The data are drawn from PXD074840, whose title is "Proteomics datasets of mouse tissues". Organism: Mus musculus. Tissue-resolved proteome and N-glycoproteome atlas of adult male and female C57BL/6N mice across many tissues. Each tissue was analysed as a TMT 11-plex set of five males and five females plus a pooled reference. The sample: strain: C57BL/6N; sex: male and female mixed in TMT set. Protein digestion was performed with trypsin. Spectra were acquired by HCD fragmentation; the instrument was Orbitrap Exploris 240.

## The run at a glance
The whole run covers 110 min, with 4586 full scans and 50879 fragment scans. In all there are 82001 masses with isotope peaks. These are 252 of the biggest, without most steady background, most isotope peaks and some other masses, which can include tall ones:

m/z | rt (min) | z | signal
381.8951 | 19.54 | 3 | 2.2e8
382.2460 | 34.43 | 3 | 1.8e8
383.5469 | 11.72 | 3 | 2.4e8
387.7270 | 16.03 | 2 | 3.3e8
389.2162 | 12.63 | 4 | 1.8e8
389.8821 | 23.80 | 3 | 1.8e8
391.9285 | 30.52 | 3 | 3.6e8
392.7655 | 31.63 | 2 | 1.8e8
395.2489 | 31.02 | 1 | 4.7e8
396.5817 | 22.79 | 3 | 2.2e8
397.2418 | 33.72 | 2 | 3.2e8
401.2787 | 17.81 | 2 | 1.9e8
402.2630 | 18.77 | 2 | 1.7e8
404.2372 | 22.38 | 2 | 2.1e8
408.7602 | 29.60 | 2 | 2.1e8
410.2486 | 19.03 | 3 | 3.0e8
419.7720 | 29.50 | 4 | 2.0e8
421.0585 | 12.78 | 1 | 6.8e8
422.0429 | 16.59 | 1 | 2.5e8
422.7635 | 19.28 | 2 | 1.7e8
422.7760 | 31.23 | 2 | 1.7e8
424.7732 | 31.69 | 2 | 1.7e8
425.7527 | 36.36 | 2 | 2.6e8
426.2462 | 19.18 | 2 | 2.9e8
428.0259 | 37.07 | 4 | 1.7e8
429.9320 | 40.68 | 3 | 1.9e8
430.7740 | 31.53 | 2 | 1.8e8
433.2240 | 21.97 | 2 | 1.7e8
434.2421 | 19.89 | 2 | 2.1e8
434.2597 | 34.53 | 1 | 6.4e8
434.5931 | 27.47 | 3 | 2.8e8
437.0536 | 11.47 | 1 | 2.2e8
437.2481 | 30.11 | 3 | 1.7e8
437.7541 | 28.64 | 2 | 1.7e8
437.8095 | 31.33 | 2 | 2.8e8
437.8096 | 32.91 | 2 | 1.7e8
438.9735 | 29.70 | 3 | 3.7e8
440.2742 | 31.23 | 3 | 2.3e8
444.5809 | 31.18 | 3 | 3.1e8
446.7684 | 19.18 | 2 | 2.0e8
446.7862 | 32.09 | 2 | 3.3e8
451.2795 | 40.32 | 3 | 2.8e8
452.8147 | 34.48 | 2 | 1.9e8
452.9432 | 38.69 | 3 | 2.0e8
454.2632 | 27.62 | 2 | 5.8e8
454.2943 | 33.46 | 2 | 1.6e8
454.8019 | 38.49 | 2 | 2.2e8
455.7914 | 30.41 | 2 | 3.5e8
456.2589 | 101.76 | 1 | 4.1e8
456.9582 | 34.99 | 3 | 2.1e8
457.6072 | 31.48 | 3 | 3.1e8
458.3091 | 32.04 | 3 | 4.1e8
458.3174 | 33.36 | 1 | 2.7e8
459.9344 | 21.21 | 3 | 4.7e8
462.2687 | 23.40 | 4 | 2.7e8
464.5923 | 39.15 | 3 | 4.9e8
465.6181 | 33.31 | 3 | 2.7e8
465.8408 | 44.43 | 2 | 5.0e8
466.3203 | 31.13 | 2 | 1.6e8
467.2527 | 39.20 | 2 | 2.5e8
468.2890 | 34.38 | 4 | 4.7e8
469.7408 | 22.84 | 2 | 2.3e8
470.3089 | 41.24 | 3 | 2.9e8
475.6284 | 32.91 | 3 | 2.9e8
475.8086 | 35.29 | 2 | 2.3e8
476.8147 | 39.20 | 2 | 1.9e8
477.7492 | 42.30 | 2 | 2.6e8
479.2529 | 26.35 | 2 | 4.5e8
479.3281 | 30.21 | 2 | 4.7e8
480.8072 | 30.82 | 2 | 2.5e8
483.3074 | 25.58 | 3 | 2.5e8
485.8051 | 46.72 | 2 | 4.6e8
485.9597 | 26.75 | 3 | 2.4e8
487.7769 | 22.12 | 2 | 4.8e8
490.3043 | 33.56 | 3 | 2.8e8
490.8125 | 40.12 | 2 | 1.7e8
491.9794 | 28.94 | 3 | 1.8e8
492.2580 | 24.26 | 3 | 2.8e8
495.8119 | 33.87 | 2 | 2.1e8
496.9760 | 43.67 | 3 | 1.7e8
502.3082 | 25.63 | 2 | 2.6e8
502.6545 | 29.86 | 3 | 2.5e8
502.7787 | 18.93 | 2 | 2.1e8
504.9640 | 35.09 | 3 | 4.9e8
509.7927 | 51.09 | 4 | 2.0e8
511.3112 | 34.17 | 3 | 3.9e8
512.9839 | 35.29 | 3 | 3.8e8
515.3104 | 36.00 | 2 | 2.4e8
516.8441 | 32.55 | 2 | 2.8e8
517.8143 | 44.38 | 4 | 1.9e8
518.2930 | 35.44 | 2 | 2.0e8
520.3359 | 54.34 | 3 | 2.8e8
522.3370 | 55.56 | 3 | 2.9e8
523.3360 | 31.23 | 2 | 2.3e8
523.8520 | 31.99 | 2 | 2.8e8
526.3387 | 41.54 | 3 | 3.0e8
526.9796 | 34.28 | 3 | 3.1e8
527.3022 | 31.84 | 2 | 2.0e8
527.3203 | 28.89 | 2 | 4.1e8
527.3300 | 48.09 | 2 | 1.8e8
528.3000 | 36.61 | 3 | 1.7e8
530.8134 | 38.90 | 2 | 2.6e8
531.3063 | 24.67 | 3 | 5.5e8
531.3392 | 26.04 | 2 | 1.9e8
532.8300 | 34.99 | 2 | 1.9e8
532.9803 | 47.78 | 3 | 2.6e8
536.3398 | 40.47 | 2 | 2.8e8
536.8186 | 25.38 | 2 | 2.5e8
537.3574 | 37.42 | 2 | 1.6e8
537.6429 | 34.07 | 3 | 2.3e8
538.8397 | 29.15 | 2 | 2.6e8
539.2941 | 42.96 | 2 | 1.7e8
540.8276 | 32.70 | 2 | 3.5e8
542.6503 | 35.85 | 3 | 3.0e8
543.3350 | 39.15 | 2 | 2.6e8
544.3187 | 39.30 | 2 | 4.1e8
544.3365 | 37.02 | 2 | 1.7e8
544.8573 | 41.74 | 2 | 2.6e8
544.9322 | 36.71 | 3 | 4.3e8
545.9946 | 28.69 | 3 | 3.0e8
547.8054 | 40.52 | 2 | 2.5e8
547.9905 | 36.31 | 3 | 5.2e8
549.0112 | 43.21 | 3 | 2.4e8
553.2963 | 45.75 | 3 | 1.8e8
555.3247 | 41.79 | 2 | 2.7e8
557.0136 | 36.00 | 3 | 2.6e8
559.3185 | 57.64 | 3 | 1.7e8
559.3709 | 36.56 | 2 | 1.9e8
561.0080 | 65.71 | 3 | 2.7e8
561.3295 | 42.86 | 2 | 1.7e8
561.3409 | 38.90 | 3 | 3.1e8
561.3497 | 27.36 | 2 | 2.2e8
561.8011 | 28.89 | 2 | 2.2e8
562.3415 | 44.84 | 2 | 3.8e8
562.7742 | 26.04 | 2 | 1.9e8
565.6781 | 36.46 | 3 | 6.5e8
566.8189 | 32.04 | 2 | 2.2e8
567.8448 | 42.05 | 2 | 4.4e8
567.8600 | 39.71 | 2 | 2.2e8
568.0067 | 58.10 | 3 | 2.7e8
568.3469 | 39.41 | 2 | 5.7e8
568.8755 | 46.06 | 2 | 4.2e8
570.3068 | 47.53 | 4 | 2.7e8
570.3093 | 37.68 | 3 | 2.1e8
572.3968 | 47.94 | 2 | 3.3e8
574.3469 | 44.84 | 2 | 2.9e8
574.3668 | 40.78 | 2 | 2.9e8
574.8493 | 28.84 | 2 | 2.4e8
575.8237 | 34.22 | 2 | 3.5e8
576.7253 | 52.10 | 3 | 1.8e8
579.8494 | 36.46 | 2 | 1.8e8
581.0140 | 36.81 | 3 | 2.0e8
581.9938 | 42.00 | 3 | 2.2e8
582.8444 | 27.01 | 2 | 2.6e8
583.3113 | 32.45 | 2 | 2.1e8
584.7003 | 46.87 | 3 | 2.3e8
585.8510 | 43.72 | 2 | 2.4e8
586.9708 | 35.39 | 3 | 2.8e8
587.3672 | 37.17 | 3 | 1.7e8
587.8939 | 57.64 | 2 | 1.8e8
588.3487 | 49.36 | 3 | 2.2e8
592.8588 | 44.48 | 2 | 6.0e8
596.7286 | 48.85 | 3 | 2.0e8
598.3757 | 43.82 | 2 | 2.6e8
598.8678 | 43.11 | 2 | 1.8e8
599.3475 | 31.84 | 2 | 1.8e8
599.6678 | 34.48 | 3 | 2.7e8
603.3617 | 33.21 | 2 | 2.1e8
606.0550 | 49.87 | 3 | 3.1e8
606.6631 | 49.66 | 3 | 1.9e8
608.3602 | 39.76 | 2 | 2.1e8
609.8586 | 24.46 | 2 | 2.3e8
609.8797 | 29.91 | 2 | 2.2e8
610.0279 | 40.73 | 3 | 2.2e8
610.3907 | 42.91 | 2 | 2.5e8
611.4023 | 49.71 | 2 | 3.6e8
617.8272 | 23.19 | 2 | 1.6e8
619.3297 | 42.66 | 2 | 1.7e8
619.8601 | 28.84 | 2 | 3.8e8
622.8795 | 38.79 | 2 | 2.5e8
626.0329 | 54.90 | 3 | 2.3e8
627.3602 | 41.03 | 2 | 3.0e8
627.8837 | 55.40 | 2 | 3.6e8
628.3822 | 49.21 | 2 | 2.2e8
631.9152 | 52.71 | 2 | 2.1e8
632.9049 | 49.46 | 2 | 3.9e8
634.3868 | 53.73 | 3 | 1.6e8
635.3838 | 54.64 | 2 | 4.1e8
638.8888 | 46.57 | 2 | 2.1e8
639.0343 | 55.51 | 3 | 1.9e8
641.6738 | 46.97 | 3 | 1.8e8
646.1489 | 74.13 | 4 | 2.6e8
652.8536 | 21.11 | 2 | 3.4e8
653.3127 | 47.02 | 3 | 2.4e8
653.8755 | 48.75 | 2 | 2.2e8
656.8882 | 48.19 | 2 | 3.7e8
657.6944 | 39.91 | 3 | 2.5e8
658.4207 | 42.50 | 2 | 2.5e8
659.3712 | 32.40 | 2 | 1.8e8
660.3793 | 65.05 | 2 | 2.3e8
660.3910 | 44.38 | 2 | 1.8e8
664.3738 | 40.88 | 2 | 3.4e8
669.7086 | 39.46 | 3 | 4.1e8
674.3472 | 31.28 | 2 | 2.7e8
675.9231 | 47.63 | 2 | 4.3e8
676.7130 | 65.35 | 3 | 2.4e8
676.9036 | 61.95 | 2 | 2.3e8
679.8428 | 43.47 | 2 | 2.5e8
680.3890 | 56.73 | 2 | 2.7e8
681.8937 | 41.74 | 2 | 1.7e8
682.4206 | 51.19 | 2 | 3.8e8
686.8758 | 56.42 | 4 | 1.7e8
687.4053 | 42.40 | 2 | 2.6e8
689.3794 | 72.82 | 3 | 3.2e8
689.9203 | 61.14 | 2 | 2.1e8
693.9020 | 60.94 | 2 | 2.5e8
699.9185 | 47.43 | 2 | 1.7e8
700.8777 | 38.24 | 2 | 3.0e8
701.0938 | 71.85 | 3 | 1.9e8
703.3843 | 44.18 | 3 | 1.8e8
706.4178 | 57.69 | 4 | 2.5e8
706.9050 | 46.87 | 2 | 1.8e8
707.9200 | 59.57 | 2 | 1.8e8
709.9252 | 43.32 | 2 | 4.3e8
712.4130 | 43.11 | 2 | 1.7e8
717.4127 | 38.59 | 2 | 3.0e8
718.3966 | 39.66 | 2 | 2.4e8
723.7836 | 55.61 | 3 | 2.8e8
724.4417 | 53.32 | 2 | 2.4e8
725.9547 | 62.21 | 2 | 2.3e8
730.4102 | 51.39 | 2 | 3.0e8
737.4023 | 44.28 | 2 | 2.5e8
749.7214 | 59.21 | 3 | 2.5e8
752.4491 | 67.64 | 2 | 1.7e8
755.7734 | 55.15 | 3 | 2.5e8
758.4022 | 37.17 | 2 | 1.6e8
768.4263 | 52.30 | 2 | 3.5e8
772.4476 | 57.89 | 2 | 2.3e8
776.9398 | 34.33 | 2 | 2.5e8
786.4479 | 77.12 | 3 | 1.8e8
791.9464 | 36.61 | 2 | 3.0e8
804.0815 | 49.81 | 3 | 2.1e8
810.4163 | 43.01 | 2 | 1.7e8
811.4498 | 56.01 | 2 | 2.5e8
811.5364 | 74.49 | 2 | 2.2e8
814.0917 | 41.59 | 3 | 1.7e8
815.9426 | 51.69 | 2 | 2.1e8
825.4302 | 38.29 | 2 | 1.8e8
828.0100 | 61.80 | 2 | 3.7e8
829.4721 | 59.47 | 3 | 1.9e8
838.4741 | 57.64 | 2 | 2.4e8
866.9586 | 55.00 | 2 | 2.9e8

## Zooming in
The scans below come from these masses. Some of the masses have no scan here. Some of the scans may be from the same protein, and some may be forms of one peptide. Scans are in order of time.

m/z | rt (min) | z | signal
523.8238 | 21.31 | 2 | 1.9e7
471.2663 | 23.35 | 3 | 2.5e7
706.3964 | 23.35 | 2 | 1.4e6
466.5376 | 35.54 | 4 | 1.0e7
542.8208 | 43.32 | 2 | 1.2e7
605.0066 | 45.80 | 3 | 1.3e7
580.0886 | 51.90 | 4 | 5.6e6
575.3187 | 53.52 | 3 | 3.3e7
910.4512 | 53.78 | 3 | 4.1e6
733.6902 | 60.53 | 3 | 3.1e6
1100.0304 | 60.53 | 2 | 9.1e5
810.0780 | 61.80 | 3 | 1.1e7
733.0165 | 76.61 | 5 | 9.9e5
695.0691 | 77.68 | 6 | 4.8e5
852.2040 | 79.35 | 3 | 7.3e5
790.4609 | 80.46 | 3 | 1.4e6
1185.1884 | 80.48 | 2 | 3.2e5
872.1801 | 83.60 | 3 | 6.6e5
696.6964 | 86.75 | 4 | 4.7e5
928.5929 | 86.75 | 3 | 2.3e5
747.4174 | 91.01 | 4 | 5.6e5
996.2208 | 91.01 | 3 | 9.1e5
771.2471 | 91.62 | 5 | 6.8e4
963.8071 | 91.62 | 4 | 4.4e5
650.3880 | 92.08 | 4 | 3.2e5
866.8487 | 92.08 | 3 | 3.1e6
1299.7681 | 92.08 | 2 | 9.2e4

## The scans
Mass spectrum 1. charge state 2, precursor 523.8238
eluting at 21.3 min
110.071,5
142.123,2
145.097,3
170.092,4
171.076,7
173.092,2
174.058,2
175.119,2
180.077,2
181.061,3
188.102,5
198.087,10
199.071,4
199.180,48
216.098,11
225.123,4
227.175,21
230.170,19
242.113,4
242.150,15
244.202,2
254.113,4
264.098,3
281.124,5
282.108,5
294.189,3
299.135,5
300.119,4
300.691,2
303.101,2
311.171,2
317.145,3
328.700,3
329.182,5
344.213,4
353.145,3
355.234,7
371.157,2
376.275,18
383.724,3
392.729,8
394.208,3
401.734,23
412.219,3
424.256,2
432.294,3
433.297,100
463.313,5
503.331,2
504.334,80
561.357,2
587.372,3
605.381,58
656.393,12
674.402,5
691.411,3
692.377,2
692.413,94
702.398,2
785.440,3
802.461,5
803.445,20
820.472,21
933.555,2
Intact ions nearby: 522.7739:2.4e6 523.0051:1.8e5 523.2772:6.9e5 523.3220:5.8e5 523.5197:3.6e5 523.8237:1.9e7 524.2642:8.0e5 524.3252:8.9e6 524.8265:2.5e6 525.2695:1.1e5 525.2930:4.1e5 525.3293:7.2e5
Suggested sequence: ILQSTAGK[+229.1629]
Probability correct: 99%
Fragment assignments:
ion	m/z
y2+	433.297
y5+	692.413
y3+	504.334
y4+	605.381
a2+	199.180
y6-H2O++	401.734
b2+	227.175
y6+	820.472
y6-NH3+	803.445
whole tag	230.170
y1+	376.275
int LQ	242.150
int QS	216.098
int QS-H2O	198.087
b3+	355.234
int QST-H2O	299.135
y5-H2O+	674.402
y6-H2O+	802.461
int LQS	329.182
int QS-CO	188.102
int QST	317.145
int TA-CO	145.097
y4-H2O+	587.372
y4-H2O++	294.189
int TA	173.092
b4-H2O+	424.256
y7+	933.555
int LQS-H2O	311.171

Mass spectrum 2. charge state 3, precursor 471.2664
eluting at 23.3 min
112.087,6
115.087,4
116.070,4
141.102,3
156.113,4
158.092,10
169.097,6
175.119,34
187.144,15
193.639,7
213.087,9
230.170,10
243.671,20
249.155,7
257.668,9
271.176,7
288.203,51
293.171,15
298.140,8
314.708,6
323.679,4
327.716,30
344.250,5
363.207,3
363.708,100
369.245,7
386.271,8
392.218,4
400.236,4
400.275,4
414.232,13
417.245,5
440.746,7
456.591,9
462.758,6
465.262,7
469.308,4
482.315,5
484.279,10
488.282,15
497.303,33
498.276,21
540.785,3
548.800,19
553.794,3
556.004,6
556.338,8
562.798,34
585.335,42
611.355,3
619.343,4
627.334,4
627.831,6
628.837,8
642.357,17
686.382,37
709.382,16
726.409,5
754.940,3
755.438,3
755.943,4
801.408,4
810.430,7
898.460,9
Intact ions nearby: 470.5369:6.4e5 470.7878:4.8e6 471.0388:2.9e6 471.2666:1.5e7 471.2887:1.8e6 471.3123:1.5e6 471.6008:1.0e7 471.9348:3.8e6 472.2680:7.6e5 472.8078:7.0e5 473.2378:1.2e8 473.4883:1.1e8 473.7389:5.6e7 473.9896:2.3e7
Suggested sequence: [+229.1629]-RQPDTPAELR
Probability correct: 99%
Fragment assignments:
ion	m/z
b4++	363.708
y2+	288.203
y5+	585.335
y6+	686.382
b8++	562.798
y1+	175.119
b2-NH3+	497.303
b7++	498.276
b4-NH3+	709.382
y4+	488.282
y5++	293.171
b5++	414.232
y1-NH3+	158.092
whole tag	230.170
b2++	257.668
y8+	898.460
int PD	213.087
int PAE	298.140
b1+	386.271
y2-NH3+	271.176
b5-NH3+	810.430
b1++	193.639
b2-NH3++	249.155
p-H2O+++	465.262
R-NH3 immonium	112.087
int PA	169.097
b6++	462.758
b4+	726.409
y3+	417.245
y7+	801.408
b9++	619.343
b8-H2O++	553.794
int PA-CO	141.102

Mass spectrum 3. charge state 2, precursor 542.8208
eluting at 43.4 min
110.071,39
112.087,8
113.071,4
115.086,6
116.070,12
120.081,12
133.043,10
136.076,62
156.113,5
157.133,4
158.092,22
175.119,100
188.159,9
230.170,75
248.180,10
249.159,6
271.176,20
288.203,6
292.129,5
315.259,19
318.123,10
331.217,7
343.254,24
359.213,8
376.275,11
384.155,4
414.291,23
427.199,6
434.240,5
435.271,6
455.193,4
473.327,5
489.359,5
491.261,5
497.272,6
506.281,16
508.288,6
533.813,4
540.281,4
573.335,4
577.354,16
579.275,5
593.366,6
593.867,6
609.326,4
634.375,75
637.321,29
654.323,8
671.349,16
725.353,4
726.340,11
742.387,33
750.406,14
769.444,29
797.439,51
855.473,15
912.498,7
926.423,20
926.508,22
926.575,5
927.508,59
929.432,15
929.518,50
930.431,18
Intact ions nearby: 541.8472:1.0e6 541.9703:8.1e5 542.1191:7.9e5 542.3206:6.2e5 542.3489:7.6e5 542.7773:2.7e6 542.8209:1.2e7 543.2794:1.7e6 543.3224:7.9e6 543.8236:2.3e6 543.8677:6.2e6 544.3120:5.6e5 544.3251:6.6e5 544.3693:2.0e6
Suggested sequence: [+229.1629]-LSFGYIR
Probability correct: 60%
Fragment assignments:
ion	m/z
y1+	175.119
b4+	634.375
whole tag	230.170
Y immonium	136.076
b5+	797.439
y6+	742.387
a5+	769.444
b1+	343.254
y1-NH3+	158.092
y2-NH3+	271.176
a1+	315.259
b3+	577.354
F immonium	120.081
R-NH3 immonium	112.087
y4+	508.288
y2+	288.203
int SFG	292.129
y3-NH3+	434.240
y4-NH3+	491.261
p-H2O++	533.813
int SFGY	455.193

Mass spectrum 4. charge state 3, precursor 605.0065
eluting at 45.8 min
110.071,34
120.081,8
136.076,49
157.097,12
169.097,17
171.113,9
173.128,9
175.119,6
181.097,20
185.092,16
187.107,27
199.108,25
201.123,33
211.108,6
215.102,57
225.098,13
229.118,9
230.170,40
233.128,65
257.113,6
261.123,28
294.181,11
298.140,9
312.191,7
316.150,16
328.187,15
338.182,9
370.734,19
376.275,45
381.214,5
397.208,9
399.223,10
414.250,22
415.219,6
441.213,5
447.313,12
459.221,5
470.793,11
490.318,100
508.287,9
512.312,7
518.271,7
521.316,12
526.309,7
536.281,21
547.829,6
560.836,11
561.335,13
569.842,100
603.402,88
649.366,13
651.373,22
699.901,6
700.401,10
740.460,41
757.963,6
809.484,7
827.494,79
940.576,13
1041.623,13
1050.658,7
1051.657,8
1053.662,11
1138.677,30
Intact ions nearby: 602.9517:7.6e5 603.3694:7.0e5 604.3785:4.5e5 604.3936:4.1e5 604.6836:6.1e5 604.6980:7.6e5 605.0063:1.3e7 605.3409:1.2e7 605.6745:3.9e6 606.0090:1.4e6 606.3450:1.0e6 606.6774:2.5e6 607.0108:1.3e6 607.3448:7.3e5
Suggested sequence: VDLSPYPTISHINK[+229.1629]
Probability correct: 99%
Fragment assignments:
ion	m/z
y8++	569.842
y2+	490.318
y3+	603.402
y5+	827.494
int PY-CO	233.128
b2+	215.102
Y immonium	136.076
y1+	376.275
y4+	740.460
whole tag	230.170
H immonium	110.071
int LS	201.123
y8+	1138.677
int PY	261.123
a2+	187.107
int PT	199.108
y5++	414.250
y9++	651.373
int PTISH	536.281
int PT-H2O	181.097
y4++	370.734
int DLS	316.150
int SP	185.092
b3+	328.187
y7+	1041.623
int PTISHI	649.366
int SH	225.098
y8-NH3++	561.335
y6+	940.576
y7++	521.316
int SP-CO	157.097
y6++	470.793
y8-H2O++	560.836
int PTI-H2O	294.181
int PTIS	399.223
y10++ M+1	700.401
int LS-CO	173.128
int DL	229.118
b4-H2O+	397.208
int DLS-H2O	298.140
int PT-CO	171.113
int ISH	338.182
y7-H2O++	512.312
y5-H2O+	809.484
int PTI	312.191
y10++	699.901
b4+	415.219
int PYPT	459.221

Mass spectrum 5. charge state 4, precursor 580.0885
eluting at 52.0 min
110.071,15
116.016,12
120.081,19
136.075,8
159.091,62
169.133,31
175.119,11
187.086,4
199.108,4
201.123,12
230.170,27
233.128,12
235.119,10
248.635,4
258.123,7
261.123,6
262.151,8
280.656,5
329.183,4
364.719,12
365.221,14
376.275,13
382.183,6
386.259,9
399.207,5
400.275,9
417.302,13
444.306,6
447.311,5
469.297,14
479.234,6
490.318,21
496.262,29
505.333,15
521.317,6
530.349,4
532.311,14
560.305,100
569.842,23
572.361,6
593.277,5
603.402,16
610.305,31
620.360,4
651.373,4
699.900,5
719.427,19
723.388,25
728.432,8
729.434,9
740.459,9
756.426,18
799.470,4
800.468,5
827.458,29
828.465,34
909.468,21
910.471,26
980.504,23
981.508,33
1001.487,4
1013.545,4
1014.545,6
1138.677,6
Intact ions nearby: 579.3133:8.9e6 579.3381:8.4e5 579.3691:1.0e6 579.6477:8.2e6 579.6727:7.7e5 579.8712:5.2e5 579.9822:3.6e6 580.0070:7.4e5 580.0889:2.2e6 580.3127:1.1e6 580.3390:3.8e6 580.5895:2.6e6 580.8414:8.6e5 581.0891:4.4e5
Against scan 4, the neutral mass is about 504.33 Da heavier. Shared peaks include that scan's y2+, y3+, y4+, y7++, y8+, y8++, y9++ and y10++. Moved by the same mass: scan 4's b2+ to 719.427 (b4+ here).
Suggested sequence: FK[+229.1629]VDLSPYPTISHINK[+229.1629]
Probability correct: 99%
Fragment assignments:
ion	m/z
whole tag	230.170
y8++	569.842
y2+	490.318
F immonium	120.081
b4+	719.427
y3+	603.402
b2+	505.333
H immonium	110.071
y1+	376.275
y4+	740.459
Y immonium	136.075
y8+	1138.677
y7++	521.317
y10++	699.900
y9++	651.373

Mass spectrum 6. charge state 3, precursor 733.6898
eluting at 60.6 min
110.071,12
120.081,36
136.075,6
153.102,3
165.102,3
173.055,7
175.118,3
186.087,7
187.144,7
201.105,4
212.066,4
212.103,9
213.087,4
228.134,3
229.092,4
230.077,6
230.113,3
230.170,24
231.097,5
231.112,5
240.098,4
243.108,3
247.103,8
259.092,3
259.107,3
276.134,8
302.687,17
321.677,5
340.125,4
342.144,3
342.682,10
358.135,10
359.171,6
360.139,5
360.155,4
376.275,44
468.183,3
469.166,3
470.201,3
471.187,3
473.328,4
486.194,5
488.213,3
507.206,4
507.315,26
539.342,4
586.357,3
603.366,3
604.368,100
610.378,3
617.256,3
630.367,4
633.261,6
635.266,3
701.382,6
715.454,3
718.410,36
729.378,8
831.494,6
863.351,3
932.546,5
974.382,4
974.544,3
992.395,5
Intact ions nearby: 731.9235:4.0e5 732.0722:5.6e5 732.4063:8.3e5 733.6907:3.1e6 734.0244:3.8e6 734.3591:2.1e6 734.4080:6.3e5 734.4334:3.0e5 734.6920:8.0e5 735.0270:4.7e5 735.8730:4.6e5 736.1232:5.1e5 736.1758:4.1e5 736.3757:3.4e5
Suggested sequence: DGGQQFTEEFQTLNPMK[+229.1629]
Probability correct: 99%
Fragment assignments:
ion	m/z
y3+	604.368
y1+	376.275
F immonium	120.081
y4+	718.410
y2+	507.315
whole tag	230.170
y3++	302.687
b4+	358.135
int NP	212.103
int QF	276.134
int GQ	186.087
b2+	173.055
b3+	230.077
y5+	831.494
b6+	633.261
y4-NH3+	701.382
b5+	486.194
b9+	992.395
int TE	231.097
y6+	932.546
int TEE	360.139
int FTEE	507.206
int TE-H2O	213.087
b3-H2O+	212.066
b9-H2O+	974.382
b4-H2O+	340.125
y3-H2O+	586.357
int EE	259.092
int LN	228.134
int GGQ	243.108
b5-NH3+	469.166
int QT	230.113
b8+	863.351
b5-H2O+	468.183

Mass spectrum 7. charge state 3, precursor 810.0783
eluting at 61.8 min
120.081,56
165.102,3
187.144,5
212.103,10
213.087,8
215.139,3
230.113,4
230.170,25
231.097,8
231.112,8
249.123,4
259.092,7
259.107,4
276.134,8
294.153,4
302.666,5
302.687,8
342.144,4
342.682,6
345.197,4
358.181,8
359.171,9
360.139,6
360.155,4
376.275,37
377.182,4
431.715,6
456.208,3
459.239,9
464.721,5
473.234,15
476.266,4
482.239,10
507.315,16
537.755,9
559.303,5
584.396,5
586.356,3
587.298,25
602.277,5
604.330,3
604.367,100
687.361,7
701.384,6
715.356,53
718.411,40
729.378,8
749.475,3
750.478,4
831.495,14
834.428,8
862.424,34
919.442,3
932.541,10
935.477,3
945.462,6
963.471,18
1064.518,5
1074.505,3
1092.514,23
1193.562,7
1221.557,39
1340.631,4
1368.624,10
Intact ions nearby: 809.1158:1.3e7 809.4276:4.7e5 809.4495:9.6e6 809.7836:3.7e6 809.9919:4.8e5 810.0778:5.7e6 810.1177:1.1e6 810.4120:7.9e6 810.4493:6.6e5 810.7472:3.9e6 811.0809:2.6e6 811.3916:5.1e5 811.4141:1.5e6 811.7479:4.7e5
Against scan 6, this peptide measures about 229.17 Da heavier. Shared peaks include that scan's y1+, y2+, y3+, y3++, y4+, y5+ and y6+. Moved by the same mass: that scan's b3+ to 459.239, b4+ to 587.298, b5+ to 715.356, b6+ to 862.424, b8+ to 1092.514.
Suggested sequence: [+229.1629]-DGGQQFTEEFQTLNPMK[+229.1629]
Probability correct: 99%
Fragment assignments:
ion	m/z
y3+	604.367
F immonium	120.081
b5+	715.356
y4+	718.411
b9+	1221.557
y1+	376.275
b6+	862.424
whole tag	230.170
b4+	587.298
b8+	1092.514
b7+	963.471
y2+	507.315
y5+	831.495
int NP	212.103
b10+	1368.624
y6+	932.541
int QFT-H2O	359.171
b3+	459.239
int FT-H2O	231.112
y3++	302.687
int TE	231.097
a6+	834.428
int TE-H2O	213.087
int QF	276.134
a5+	687.361
a9+	1193.562
int EE	259.092
b7-H2O+	945.462
int TEE	360.139
y4-NH3+	701.384
int TL-CO	187.144
a4+	559.303
a8+	1064.518
int QFT	377.182
b1+	345.197
int FT	249.123
a10+	1340.631
int QT	230.113
y3-H2O+	586.356
b8-H2O+	1074.505
a7+	935.477
int TL	215.139

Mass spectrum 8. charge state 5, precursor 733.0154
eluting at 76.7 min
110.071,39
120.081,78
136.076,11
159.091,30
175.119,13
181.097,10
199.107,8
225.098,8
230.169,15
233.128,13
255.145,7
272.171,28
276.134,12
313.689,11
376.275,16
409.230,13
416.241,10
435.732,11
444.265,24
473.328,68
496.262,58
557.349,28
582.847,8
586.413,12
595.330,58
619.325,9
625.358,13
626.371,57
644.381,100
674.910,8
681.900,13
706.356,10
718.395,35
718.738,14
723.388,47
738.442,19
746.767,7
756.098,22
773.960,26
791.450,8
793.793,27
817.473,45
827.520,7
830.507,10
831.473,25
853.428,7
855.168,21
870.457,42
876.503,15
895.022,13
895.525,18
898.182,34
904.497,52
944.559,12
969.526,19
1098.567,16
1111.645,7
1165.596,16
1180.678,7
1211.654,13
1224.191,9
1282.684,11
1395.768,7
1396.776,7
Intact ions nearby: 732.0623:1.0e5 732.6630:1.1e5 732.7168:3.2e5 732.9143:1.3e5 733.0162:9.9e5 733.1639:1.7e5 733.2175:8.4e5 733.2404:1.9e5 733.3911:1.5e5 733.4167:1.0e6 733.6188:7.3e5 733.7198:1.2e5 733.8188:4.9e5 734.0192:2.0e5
Suggested sequence: [+229.1629]-VDLSPYPTISHINK[+229.1629]ELLALEVFQVSHPR
Probability correct: 99%
Fragment assignments:
ion	m/z
b4+	644.381
F immonium	120.081
y4+	496.262
y5+	595.330
b4-H2O+	626.371
b6+	904.497
y6+	723.388
b18+++	817.473
y7+	870.457
H immonium	110.071
b20+++	898.182
y2+	272.171
b3+	557.349
b17+++	793.793
b2+	444.265
b16+++	756.098
b19+++	855.168
y8+	969.526
y9+	1098.567
a6+	876.503
whole tag	230.169
y1+	175.119
y10+	1211.654
y3+	409.230
int FQ	276.134
y11+	1282.684
Y immonium	136.076
y7++	435.732
int PT-H2O	181.097
y6-NH3+	706.356
int SH	225.098
int PT	199.107
y17++	1111.645
y7-NH3+	853.428
y12+ M+1	1396.776
y12+	1395.768
y2-NH3+	255.145

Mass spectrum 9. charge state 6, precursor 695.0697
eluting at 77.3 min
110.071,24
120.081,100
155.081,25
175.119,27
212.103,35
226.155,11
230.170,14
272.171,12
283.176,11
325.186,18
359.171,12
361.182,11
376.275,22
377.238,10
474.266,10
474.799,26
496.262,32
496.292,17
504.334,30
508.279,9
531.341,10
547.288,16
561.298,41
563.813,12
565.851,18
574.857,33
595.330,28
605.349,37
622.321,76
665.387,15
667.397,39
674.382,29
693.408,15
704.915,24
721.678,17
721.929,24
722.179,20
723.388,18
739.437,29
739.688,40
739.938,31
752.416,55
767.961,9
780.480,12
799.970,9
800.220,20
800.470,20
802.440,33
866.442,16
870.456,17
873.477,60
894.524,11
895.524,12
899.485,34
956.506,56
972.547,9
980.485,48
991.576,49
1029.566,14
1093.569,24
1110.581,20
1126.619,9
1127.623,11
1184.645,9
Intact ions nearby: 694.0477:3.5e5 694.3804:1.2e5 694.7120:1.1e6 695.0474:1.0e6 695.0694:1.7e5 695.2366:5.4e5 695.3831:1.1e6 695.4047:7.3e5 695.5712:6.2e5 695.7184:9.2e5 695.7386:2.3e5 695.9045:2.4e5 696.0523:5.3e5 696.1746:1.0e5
Compared with scan 8, this peptide measures about 504.33 Da heavier. The peaks in common include scan 8's y1+, y2+, y4+, y5+, y6+ and y7+.
Suggested sequence: [+229.1629]-FK[+229.1629]VDLSPYPTISHINK[+229.1629]ELLALEVFQVSHPR
Probability correct: 90%
Fragment assignments:
ion	m/z
F immonium	120.081
b6++	574.857
y4+	496.262
y5+	595.330
y1+	175.119
b4++	474.799
b8++	704.915
H immonium	110.071
y6+	723.388
b6-H2O++	565.851
y7+	870.456
whole tag	230.170
y2+	272.171
b5++	531.341
b1+	377.238
b13++	972.547
Probably co-isolated: [+229.1629]-FVEFFGPGVAQLSIADR, charge 3, m/z 694.71; its peaks: y3+ 361.182, y4+ 474.266, y5+ 561.298, b3+ 605.349, y6+ 674.382, b4+ 752.416, y7+ 802.440, y8+ 873.477, b5+ 899.485, b6+ 956.506, y10+ 1029.566, b8+ 1110.581, y11+ 1126.619

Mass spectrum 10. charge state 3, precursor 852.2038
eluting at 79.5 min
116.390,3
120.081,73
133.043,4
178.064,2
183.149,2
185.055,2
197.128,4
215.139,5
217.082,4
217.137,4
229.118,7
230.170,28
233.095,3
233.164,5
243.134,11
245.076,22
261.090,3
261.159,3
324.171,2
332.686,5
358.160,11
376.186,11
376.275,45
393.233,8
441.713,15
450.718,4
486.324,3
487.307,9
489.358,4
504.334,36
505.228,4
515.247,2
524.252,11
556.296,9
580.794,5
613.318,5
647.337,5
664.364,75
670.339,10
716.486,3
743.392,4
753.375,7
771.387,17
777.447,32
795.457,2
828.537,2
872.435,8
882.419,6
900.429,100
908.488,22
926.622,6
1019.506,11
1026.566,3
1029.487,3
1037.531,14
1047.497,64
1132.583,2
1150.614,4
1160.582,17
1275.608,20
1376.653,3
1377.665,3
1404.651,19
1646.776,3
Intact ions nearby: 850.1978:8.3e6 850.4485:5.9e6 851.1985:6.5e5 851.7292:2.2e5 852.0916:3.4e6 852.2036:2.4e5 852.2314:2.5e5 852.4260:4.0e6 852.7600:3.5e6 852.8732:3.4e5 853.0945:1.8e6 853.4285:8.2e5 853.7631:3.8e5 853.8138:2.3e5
Suggested sequence: IALALK[+229.1629]GIDYEIVPINLIK[+229.1629]
Probability correct: 40%
Alternatives: [+229.1629]-LISTRK[+229.1629]PEEIRGGGLLK[+229.1629] (prob. 20%)
Fragment assignments for the first candidate:
ion	m/z
y1+	376.275
whole tag	230.170
y6+	926.622
y2+	489.358
y4+	716.486

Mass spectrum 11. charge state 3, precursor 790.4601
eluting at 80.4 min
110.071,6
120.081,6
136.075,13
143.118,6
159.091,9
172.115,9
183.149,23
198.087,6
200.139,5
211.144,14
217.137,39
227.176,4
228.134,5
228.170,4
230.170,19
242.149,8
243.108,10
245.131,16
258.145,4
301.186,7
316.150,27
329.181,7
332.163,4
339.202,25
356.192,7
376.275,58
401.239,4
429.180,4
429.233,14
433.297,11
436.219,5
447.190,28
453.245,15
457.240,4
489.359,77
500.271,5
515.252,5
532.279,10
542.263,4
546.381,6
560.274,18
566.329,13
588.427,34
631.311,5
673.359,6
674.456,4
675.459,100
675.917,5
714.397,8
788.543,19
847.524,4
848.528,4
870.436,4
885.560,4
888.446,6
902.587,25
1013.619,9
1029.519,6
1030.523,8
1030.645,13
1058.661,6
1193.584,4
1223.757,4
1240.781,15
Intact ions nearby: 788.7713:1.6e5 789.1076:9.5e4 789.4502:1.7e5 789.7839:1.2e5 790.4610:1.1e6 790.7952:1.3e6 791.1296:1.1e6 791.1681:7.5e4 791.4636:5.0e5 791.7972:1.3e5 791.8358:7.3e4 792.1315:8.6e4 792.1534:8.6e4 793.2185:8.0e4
Suggested sequence: MISDLIASGIQPLQNLSVLK[+229.1629]
Probability correct: 99%
Fragment assignments:
ion	m/z
y4+	675.459
y2+	489.359
y1+	376.275
a2+	217.137
y3+	588.427
b4+	447.190
int ISD	316.150
int IQP	339.202
y6+	902.587
int PL-CO	183.149
y5+	788.543
whole tag	230.170
b5+	560.274
b2+	245.131
y9+	1240.781
int PLQN	453.245
int PL	211.144
int ISDL	429.233
y7+	1030.645
int PLQNL	566.329
a5+	532.279
int QN	243.108
y7-NH3+	1013.619
int IQ	242.149
int LQN	356.192
int IASG	329.181
b6+	673.359
b9+	888.446
int NL-CO	200.139
y10-H2O++	675.917
int NL	228.134
b9-H2O+	870.436
b5-H2O+	542.263
y6-NH3+	885.560
y9-NH3+	1223.757
int LI	227.176
b3+	332.163
b4-H2O+	429.180
int SGI	258.145

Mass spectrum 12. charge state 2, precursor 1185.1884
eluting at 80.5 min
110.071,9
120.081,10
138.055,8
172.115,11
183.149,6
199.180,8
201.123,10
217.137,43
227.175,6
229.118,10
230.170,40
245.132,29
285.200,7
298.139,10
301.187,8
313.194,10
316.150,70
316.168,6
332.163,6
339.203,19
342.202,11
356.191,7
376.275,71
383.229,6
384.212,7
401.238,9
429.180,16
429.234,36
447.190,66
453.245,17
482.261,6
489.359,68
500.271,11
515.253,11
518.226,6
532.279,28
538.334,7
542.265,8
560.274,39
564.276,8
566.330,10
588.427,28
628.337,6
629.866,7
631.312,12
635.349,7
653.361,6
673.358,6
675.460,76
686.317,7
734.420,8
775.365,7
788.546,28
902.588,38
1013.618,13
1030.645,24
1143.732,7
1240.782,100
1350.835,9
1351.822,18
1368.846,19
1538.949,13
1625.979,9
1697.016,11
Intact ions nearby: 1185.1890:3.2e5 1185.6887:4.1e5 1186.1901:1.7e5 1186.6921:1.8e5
Same neutral mass as scan 11, at another charge and at about the same time. Recurring here: scan 11's y1+, y2+, y3+, y4+, y5+, y6+, y7+ and y9+.
Suggested sequence: MISDLIASGIQPLQNLSVLK[+229.1629]
Probability correct: 99%
Fragment assignments:
ion	m/z
y9+	1240.782
y4+	675.460
y1+	376.275
int ISD	316.150
y2+	489.359
b4+	447.190
a2+	217.137
whole tag	230.170
b5+	560.274
y6+	902.588
int ISDL	429.234
b2+	245.132
y3+	588.427
y5+	788.546
a5+	532.279
y7+	1030.645
y10+	1368.846
int IQP	339.203
y10-NH3+	1351.822
int PLQN	453.245
b4-H2O+	429.180
y7-NH3+	1013.618
y12+	1538.949
int DLI	342.202
y14+	1697.016
int IS	201.123
int PLQNL	566.330
int DL	229.118
int ISD-H2O	298.139
y10-H2O+	1350.835
y13+	1625.979
int LI-CO	199.180
b5-H2O+	542.265
int LQN	356.191
y8+	1143.732
int LI	227.175
int PLQNLS	653.361
b6+	673.358
b3+	332.163

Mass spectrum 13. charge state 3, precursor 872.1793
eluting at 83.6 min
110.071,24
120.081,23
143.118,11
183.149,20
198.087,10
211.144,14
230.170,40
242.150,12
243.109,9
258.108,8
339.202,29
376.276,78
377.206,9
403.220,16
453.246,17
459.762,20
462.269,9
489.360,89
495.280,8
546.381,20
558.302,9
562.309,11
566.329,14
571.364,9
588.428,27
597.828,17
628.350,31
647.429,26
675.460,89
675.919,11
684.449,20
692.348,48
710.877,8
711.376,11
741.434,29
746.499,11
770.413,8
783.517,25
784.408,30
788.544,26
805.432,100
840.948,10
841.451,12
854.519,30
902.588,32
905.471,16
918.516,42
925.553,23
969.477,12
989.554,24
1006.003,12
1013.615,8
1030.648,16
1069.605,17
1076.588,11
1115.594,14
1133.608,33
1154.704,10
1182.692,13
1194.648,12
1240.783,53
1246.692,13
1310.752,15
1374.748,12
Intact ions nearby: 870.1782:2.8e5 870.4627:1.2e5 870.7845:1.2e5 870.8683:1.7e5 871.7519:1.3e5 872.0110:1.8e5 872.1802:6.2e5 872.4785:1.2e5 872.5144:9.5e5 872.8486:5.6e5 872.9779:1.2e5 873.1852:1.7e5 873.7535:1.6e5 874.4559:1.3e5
Compared with scan 12, this peptide measures about 245.15 Da heavier. The peaks in common include scan 12's y1+, y2+, y3+, y4+, y5+, y6+, y7+ and y9+. Moved by the same mass: that scan's b4+ to 692.348, b5+ to 805.432, b6+ to 918.516.
Suggested sequence: [+229.1629]-M[+15.9949]ISDLIASGIQPLQNLSVLK[+229.1629]
Probability correct: 99%
Fragment assignments:
ion	m/z
b5+	805.432
y4+	675.460
y2+	489.360
y1+	376.276
y9+	1240.783
b4+	692.348
b6+	918.516
whole tag	230.170
b9+	1133.608
y6+	902.588
b4-CH4SO+	628.350
b6-CH4SO+	854.519
b5-CH4SO+	741.434
int IQP	339.202
y3+	588.428
y5+	788.544
b7+	989.554
b7-CH4SO+	925.553
int PL-CO	183.149
int PLQN	453.246
b9-CH4SO+	1069.605
y7+	1030.648
b11-CH4SO+	1310.752
int PLQNL	566.329
int PL	211.144
b9-H2O+	1115.594
b10+	1246.692
b10-CH4SO+	1182.692
b11+	1374.748
int IQ	242.150
y10-H2O++	675.919
b8+	1076.588
b1+	377.206
int QN	243.109
y7-NH3+	1013.615
Probably co-isolated: [+229.1629]-QFAPIHAEAPEFIEMSVEQEILVTGIK[+229.1629], charge 4, m/z 871.98; its peaks: y3+ 546.381, y4+ 647.429, y5+ 746.499, b9+ 1194.648

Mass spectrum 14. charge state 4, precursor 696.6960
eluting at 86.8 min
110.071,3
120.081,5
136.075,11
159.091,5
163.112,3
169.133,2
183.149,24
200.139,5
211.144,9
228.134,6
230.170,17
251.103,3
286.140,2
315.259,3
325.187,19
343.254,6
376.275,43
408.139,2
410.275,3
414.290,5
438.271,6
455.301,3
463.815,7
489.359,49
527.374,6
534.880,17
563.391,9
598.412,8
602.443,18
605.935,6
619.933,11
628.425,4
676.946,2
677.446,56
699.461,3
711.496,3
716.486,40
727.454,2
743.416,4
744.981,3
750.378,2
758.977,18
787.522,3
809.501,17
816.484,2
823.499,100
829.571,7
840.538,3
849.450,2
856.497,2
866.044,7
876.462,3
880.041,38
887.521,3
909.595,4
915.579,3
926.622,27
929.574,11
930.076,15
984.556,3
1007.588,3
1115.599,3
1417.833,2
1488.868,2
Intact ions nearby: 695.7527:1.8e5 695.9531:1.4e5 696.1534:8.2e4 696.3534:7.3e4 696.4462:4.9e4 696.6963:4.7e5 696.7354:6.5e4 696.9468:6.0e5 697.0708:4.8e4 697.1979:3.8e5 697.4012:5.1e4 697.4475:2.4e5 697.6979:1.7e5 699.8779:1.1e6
Suggested sequence: [+229.1629]-IALALK[+229.1629]GIDYEIVPINLIK[+229.1629]
Probability correct: 99%
Fragment assignments:
ion	m/z
b11++	823.499
b9++	677.446
y2+	489.359
y1+	376.275
y4+	716.486
b12++	880.041
y6+	926.622
int PI-CO	183.149
int PIN	325.187
b10++	758.977
y3+	602.443
whole tag	230.170
b6++	534.880
b13++ M+1	930.076
b13++	929.574
Y immonium	136.075
b8++	619.933
b7++	563.391
int PI	211.144
b4+	598.412
y6++	463.815
y5+	829.571
b3+	527.374
int PINL	438.271
b1+	343.254
int IN	228.134
b2+	414.290
int IN-CO	200.139
y6-NH3+	909.595
a1+	315.259
b5+	711.496
y4-NH3+	699.461
y6-NH3++	455.301
int GID	286.140
int DYE	408.139

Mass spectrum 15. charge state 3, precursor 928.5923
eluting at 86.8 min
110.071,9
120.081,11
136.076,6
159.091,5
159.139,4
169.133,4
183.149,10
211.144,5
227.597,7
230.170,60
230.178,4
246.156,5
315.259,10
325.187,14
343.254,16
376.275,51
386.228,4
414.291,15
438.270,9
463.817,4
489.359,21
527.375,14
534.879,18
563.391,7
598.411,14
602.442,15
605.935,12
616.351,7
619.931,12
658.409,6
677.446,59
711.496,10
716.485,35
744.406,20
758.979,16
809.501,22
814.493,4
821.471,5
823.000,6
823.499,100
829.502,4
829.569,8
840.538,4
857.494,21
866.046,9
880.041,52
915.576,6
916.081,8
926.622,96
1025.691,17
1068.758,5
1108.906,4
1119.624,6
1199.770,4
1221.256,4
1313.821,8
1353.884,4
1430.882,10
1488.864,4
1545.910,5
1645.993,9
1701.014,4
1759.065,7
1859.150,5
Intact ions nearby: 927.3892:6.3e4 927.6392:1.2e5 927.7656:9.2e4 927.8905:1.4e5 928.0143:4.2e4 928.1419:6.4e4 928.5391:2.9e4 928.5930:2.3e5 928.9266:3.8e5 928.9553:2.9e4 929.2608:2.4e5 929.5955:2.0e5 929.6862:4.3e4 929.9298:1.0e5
The same neutral mass as scan 14, in a different charge state and at about the same time. Recurring here: that scan's b12++, y1+, y2+, y3+, y4+, y5+, y6+ and y6++.
Suggested sequence: [+229.1629]-IALALK[+229.1629]GIDYEIVPINLIK[+229.1629]
Probability correct: 99%
Fragment assignments:
ion	m/z
b11++	823.499
y6+	926.622
whole tag	230.170
b9++	677.446
b12++	880.041
y1+	376.275
y4+	716.485
y2+	489.359
b6++	534.879
y7+	1025.691
b1+	343.254
b10++	758.979
b2+	414.291
y3+	602.442
b3+	527.375
int PIN	325.187
b4+	598.411
b8++	619.931
y10+	1430.882
int PI-CO	183.149
b5+	711.496
a1+	315.259
int PINL	438.270
b11+	1645.993
y5+	829.569
b7++	563.391
b12+	1759.065
Y immonium	136.076
int PI	211.144
b6+	1068.758
y11+	1545.910
b9+	1353.884
b11-H2O++	814.493
y6++	463.817
y18++	1221.256

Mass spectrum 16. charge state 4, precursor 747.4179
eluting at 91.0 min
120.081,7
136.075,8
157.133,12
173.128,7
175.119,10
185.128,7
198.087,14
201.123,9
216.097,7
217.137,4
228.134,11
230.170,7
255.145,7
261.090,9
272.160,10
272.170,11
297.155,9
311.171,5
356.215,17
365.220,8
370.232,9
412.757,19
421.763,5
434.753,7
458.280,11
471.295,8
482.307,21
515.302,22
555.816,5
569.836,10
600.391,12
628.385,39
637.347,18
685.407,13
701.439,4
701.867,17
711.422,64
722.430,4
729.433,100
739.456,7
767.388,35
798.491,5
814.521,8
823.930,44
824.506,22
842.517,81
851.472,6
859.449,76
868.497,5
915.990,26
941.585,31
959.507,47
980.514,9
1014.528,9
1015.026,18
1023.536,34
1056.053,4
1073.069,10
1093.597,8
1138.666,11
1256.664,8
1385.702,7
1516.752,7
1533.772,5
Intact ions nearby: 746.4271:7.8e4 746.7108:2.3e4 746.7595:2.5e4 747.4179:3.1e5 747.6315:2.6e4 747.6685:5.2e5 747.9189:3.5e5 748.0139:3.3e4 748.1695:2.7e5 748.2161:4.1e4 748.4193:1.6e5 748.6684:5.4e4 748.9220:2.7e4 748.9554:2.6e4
Suggested sequence: [+229.1629]-IDGITIVQSLAIMEYLEETRPIPR
Probability correct: 99%
Fragment assignments:
ion	m/z
b5+	729.433
b6+	842.517
y14++	859.449
b5-H2O+	711.422
y16++	959.507
y13++	823.930
b4+	628.385
y12++	767.388
y17++	1023.536
b7+	941.585
y15++	915.990
b3+	515.302
b6-H2O+	824.506
y4+	482.307
y10++	637.347
y17-NH3++	1015.026
y11++	701.867
int QS-H2O	198.087
int LA-CO	157.133
a4+	600.391
b9-H2O+	1138.666
int VQ	228.134
b2+	458.280
y2+	272.170
y18++	1073.069
int GIT	272.160
y1+	175.119
y6++	370.232
y8-NH3+	980.514
int ME	261.090
int SL	201.123
y17-H2O++	1014.528
y9-NH3+	1093.597
Y immonium	136.075
y10-NH3+	1256.664
a6+	814.521
whole tag	230.170
y2-NH3+	255.145
int LA	185.128
y7++	434.753
y11-NH3+	1385.702
y6+	739.456
int SL-CO	173.128
int QS	216.097
y12-NH3+	1516.752
y7-NH3+	851.472
y7+	868.497
y12+	1533.772
y9++	555.816
y6-NH3+	722.430
a5+	701.439

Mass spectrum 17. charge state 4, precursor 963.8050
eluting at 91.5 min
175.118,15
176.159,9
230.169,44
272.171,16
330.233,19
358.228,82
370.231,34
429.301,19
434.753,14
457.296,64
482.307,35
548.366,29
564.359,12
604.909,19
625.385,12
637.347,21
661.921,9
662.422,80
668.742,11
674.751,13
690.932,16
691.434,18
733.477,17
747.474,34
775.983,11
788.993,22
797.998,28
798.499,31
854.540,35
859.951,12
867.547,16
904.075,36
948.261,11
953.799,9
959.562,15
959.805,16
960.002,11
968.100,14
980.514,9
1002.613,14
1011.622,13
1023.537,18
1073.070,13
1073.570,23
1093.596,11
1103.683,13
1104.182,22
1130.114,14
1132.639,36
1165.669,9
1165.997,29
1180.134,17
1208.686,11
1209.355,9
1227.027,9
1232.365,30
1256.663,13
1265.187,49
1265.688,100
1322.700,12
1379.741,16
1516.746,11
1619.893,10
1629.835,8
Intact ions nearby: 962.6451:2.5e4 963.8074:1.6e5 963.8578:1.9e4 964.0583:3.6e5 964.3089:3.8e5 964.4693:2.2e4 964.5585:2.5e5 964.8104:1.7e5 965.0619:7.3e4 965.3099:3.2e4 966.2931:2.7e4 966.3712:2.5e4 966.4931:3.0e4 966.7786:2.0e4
Compared with scan 16, this peptide measures about 865.55 Da heavier. Shared peaks include scan 16's y1+, y2+, y4+, y6++, y7++, y10++, y17++ and y18++.
Suggested sequence: [+229.1629]-QVPALK[+229.1629]IDGITIVQSLAIMEYLEETRPIPR
Probability correct: 99%
Fragment assignments:
ion	m/z
y22++ M+1	1265.688
b1+	358.228
b8++	662.422
b2+	457.296
y22++	1265.187
whole tag	230.169
y28+++	1132.639
b13++	904.075
b12++	854.540
y4+	482.307
b10++	747.474
y6++	370.231
b11++ M+1	798.499
y29+++ M+1	1165.997
b6++	548.366
b11++	797.998
y18++ M+1	1073.570
b11-H2O++	788.993
b17++ M+1	1104.182
y10++	637.347
a1+	330.233
b7++	604.909
a2+	429.301
b9++ M+1	691.434
y17++	1023.537
y20++	1180.134
b9++	690.932
int PALK[+229.1629]ID	867.547
y2+	272.171
y1+	175.118
b15-H2O++	1002.613
b14++	968.100
y7++	434.753
b17++	1103.683
b15++	1011.622
y10-NH3+	1256.663
y18++	1073.070
y23++	1322.700
b4+	625.385
y12-NH3+	1516.746
y9-NH3+	1093.596
y29+++	1165.669
y8-NH3+	980.514
y13-NH3+	1629.835

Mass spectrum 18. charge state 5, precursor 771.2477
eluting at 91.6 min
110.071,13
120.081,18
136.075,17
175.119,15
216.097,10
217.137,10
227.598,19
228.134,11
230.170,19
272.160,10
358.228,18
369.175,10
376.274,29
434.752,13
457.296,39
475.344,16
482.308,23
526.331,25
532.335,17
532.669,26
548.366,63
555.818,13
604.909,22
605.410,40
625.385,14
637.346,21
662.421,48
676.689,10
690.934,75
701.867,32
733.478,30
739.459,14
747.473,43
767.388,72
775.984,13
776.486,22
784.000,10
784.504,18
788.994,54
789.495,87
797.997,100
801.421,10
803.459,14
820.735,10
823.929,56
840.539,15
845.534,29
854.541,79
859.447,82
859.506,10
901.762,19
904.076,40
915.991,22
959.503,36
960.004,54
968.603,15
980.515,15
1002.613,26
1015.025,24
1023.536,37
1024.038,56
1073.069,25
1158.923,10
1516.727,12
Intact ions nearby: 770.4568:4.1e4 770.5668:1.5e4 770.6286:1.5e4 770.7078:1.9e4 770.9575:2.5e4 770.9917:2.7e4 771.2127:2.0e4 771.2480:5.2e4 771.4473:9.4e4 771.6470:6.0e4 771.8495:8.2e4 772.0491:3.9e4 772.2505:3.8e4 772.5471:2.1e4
Same neutral mass as scan 17, in a different charge state and at about the same time. Shared peaks include scan 17's b12++, b13++, y1+, y4+, y7++, y10++, y17++ and y18++.
Suggested sequence: [+229.1629]-QVPALK[+229.1629]IDGITIVQSLAIMEYLEETRPIPR
Probability correct: 99%
Fragment assignments:
ion	m/z
b11++	797.997
b11-H2O++ M+1	789.495
y14++	859.447
b12++	854.541
b9++	690.934
y12++	767.388
b6++	548.366
y13++	823.929
y17++ M+1	1024.038
b11-H2O++	788.994
y16++ M+1	960.004
b8++	662.421
b10++	747.473
b13++	904.076
b2+	457.296
y17++	1023.536
y16++	959.503
y11++	701.867
b12-H2O++	845.534
b15-H2O++	1002.613
y18++	1073.069
y17-NH3++	1015.025
y4+	482.308
y15++	915.991
b7++	604.909
y10++	637.346
whole tag	230.170
b1+	358.228
Y immonium	136.075
y1+	175.119
y8-NH3+	980.515
b4+	625.385
y6+	739.459
y9++	555.818
y7++	434.752
int VQ	228.134
int QS	216.097
int GIT	272.160

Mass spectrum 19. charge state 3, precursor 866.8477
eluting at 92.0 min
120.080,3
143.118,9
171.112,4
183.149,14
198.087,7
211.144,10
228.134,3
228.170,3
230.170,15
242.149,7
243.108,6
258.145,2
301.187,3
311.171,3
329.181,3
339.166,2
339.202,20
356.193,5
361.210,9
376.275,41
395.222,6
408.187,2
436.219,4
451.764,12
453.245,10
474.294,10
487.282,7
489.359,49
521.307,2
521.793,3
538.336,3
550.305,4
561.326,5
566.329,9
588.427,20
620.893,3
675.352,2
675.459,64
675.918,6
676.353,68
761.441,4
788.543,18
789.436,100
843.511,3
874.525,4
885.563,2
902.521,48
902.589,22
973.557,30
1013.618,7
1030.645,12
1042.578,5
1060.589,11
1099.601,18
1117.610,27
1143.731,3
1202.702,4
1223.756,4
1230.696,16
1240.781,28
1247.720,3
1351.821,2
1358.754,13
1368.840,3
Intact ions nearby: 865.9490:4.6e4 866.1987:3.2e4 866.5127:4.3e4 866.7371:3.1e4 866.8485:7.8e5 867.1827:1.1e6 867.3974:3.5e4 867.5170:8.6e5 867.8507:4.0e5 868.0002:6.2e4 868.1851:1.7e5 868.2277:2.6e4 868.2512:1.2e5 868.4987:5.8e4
Compared with scan 12, the neutral mass is about 229.16 Da heavier. Recurring here: that scan's y3+, y4+, y5+, y6+, y7+, y8+, y9+ and y10+. Moved by the same mass: that scan's b2+ to 474.294, b3+ to 561.326, b4+ to 676.353, b5+ to 789.436, b6+ to 902.521.
Suggested sequence: [+229.1629]-MISDLIASGIQPLQNLSVLK[+229.1629]
Probability correct: 99%
Fragment assignments:
ion	m/z
b5+	789.436
b4+	676.353
y4+	675.459
y2+	489.359
b6+	902.521
y1+	376.275
b7+	973.557
y9+	1240.781
b9+	1117.610
y6+	902.589
y3+	588.427
int IQP	339.202
b9-H2O+	1099.601
y5+	788.543
b10+	1230.696
whole tag	230.170
int PL-CO	183.149
b11+	1358.754
y7+	1030.645
b8+	1060.589
b2+	474.294
int PL	211.144
int PLQN	453.245
b1+	361.210
int PLQNL	566.329
int GI-CO	143.118
int IQ	242.149
y7-NH3+	1013.618
y10-H2O++	675.918
int QN	243.108
int LQN	356.193
b8-H2O+	1042.578
b3+	561.326
a6+	874.525
y9-NH3+	1223.756
a5+	761.441
a10+	1202.702
int GI	171.112
y9++	620.893
y8+	1143.731
y10+	1368.840
int IASG	329.181
int NL	228.134
y6-NH3+	885.563
int SGI	258.145
y10-NH3+	1351.821

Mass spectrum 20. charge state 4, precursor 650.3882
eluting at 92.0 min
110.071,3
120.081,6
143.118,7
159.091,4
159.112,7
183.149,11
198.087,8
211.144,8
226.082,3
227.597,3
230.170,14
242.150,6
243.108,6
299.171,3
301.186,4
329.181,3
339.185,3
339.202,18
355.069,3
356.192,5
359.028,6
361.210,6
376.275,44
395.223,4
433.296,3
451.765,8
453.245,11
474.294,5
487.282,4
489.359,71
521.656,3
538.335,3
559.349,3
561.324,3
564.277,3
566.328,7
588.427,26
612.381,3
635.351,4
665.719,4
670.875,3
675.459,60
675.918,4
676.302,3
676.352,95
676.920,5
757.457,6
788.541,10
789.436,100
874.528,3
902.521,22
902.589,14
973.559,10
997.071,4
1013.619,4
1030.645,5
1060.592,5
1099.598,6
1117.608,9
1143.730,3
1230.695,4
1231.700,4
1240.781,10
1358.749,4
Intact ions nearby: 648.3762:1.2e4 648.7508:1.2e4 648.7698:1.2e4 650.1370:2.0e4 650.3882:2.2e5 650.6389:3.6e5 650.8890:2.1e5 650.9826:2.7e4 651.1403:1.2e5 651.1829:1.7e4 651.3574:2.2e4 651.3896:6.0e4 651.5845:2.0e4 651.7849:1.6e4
Same neutral mass as scan 19, in a different charge state and at about the same time. The peaks in common include that scan's y2+, y3+, y4+, y5+, y6+, y7+, y8+ and y9+.
Suggested sequence: [+229.1629]-MISDLIASGIQPLQNLSVLK[+229.1629]
Probability correct: 99%
Fragment assignments:
ion	m/z
b5+	789.436
b4+	676.352
y2+	489.359
y4+	675.459
y1+	376.275
y3+	588.427
b6+	902.521
int IQP	339.202
whole tag	230.170
y6+	902.589
int PL-CO	183.149
int PLQN	453.245
y9+	1240.781
y5+	788.541
b7+	973.559
b9+	1117.608
int PL	211.144
int PLQNL	566.328
int QN	243.108
b1+	361.210
int IQ	242.150
b9-H2O+	1099.598
int LQN	356.192
y7+	1030.645
b8+	1060.592
b2+	474.294
b11+	1358.749
b10+ M+1	1231.700
b10+	1230.695
y10-H2O++	675.918
y7-NH3+	1013.619
int IASG	329.181
y8+	1143.730
int GIQ	299.171
b3+	561.324
y9-NH3++	612.381
a6+	874.528

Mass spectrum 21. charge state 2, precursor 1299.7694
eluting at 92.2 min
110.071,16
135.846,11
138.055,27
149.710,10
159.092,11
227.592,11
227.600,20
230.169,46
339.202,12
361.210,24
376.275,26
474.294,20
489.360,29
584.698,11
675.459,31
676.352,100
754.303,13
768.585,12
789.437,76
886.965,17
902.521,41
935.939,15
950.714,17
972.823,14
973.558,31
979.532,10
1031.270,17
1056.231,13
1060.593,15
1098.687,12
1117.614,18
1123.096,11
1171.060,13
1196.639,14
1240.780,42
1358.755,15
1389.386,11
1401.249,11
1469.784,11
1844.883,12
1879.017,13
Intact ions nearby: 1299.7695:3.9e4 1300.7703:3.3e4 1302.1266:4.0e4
The same neutral mass as scan 20, at another charge and at about the same time. The peaks in common include that scan's b7+, b8+, b9+, b11+, y1+, y2+, y4+ and y9+.
Suggested sequence: [+229.1629]-MISDLIASGIQPLQNLSVLK[+229.1629]
Probability correct: 99%
Fragment assignments:
ion	m/z
b4+	676.352
b5+	789.437
whole tag	230.169
y9+	1240.780
b6+	902.521
y4+	675.459
b7+	973.558
y2+	489.360
y1+	376.275
b1+	361.210
b2+	474.294
b9+	1117.614
b8+	1060.593
b11+	1358.755
int IQP	339.202

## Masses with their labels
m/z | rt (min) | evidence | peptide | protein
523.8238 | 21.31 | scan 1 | ILQSTAGK[+229.1629] | Gstz1
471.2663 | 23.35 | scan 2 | [+229.1629]-RQPDTPAELR | Gstz1
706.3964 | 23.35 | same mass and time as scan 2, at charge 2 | [+229.1629]-RQPDTPAELR | Gstz1
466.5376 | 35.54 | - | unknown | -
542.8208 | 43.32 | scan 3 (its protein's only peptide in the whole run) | [+229.1629]-LSFGYIR (uncertain) | Zfhx4, if the peptide is right (rests on one peptide)
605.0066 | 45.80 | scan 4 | VDLSPYPTISHINK[+229.1629] | Gstz1
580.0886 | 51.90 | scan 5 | FK[+229.1629]VDLSPYPTISHINK[+229.1629] | Gstz1
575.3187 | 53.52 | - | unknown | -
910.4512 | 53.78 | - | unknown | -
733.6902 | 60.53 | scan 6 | DGGQQFTEEFQTLNPMK[+229.1629] | Gstz1
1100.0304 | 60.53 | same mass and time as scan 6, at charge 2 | DGGQQFTEEFQTLNPMK[+229.1629] | Gstz1
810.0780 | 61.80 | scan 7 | [+229.1629]-DGGQQFTEEFQTLNPMK[+229.1629] | Gstz1
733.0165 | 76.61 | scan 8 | [+229.1629]-VDLSPYPTISHINK[+229.1629]ELLALEVFQVSHPR | Gstz1
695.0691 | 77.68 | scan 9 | [+229.1629]-FK[+229.1629]VDLSPYPTISHINK[+229.1629]ELLALEVFQVSHPR | Gstz1
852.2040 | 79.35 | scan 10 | IALALK[+229.1629]GIDYEIVPINLIK[+229.1629] (only a guess) | Gstz1, if the peptide is right
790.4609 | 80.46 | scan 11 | MISDLIASGIQPLQNLSVLK[+229.1629] | Gstz1
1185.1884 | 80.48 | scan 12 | MISDLIASGIQPLQNLSVLK[+229.1629] | Gstz1
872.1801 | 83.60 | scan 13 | [+229.1629]-M[+15.9949]ISDLIASGIQPLQNLSVLK[+229.1629] | Gstz1
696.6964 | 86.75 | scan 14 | [+229.1629]-IALALK[+229.1629]GIDYEIVPINLIK[+229.1629] | Gstz1
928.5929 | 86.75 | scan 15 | [+229.1629]-IALALK[+229.1629]GIDYEIVPINLIK[+229.1629] | Gstz1
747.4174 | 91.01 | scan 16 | [+229.1629]-IDGITIVQSLAIMEYLEETRPIPR | Gstz1
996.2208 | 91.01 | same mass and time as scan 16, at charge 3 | [+229.1629]-IDGITIVQSLAIMEYLEETRPIPR | Gstz1
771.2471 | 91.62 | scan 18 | [+229.1629]-QVPALK[+229.1629]IDGITIVQSLAIMEYLEETRPIPR | Gstz1
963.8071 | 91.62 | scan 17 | [+229.1629]-QVPALK[+229.1629]IDGITIVQSLAIMEYLEETRPIPR | Gstz1
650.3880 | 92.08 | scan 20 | [+229.1629]-MISDLIASGIQPLQNLSVLK[+229.1629] | Gstz1
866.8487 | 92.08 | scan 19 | [+229.1629]-MISDLIASGIQPLQNLSVLK[+229.1629] | Gstz1
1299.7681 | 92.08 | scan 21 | [+229.1629]-MISDLIASGIQPLQNLSVLK[+229.1629] | Gstz1

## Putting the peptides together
- Scans 1, 2, 4, 5, 6, 7, 8, 9, 11, 12, 13, 14, 15, 16, 17, 18, 19, 20 and 21: 11 peptides of Maleylacetoacetate isomerase (Gstz1, Q9WVL0). These scans cover residues 22-87, 101-120, 145-152 and 176-215 of its 216 residues. Scan 10 may belong here too.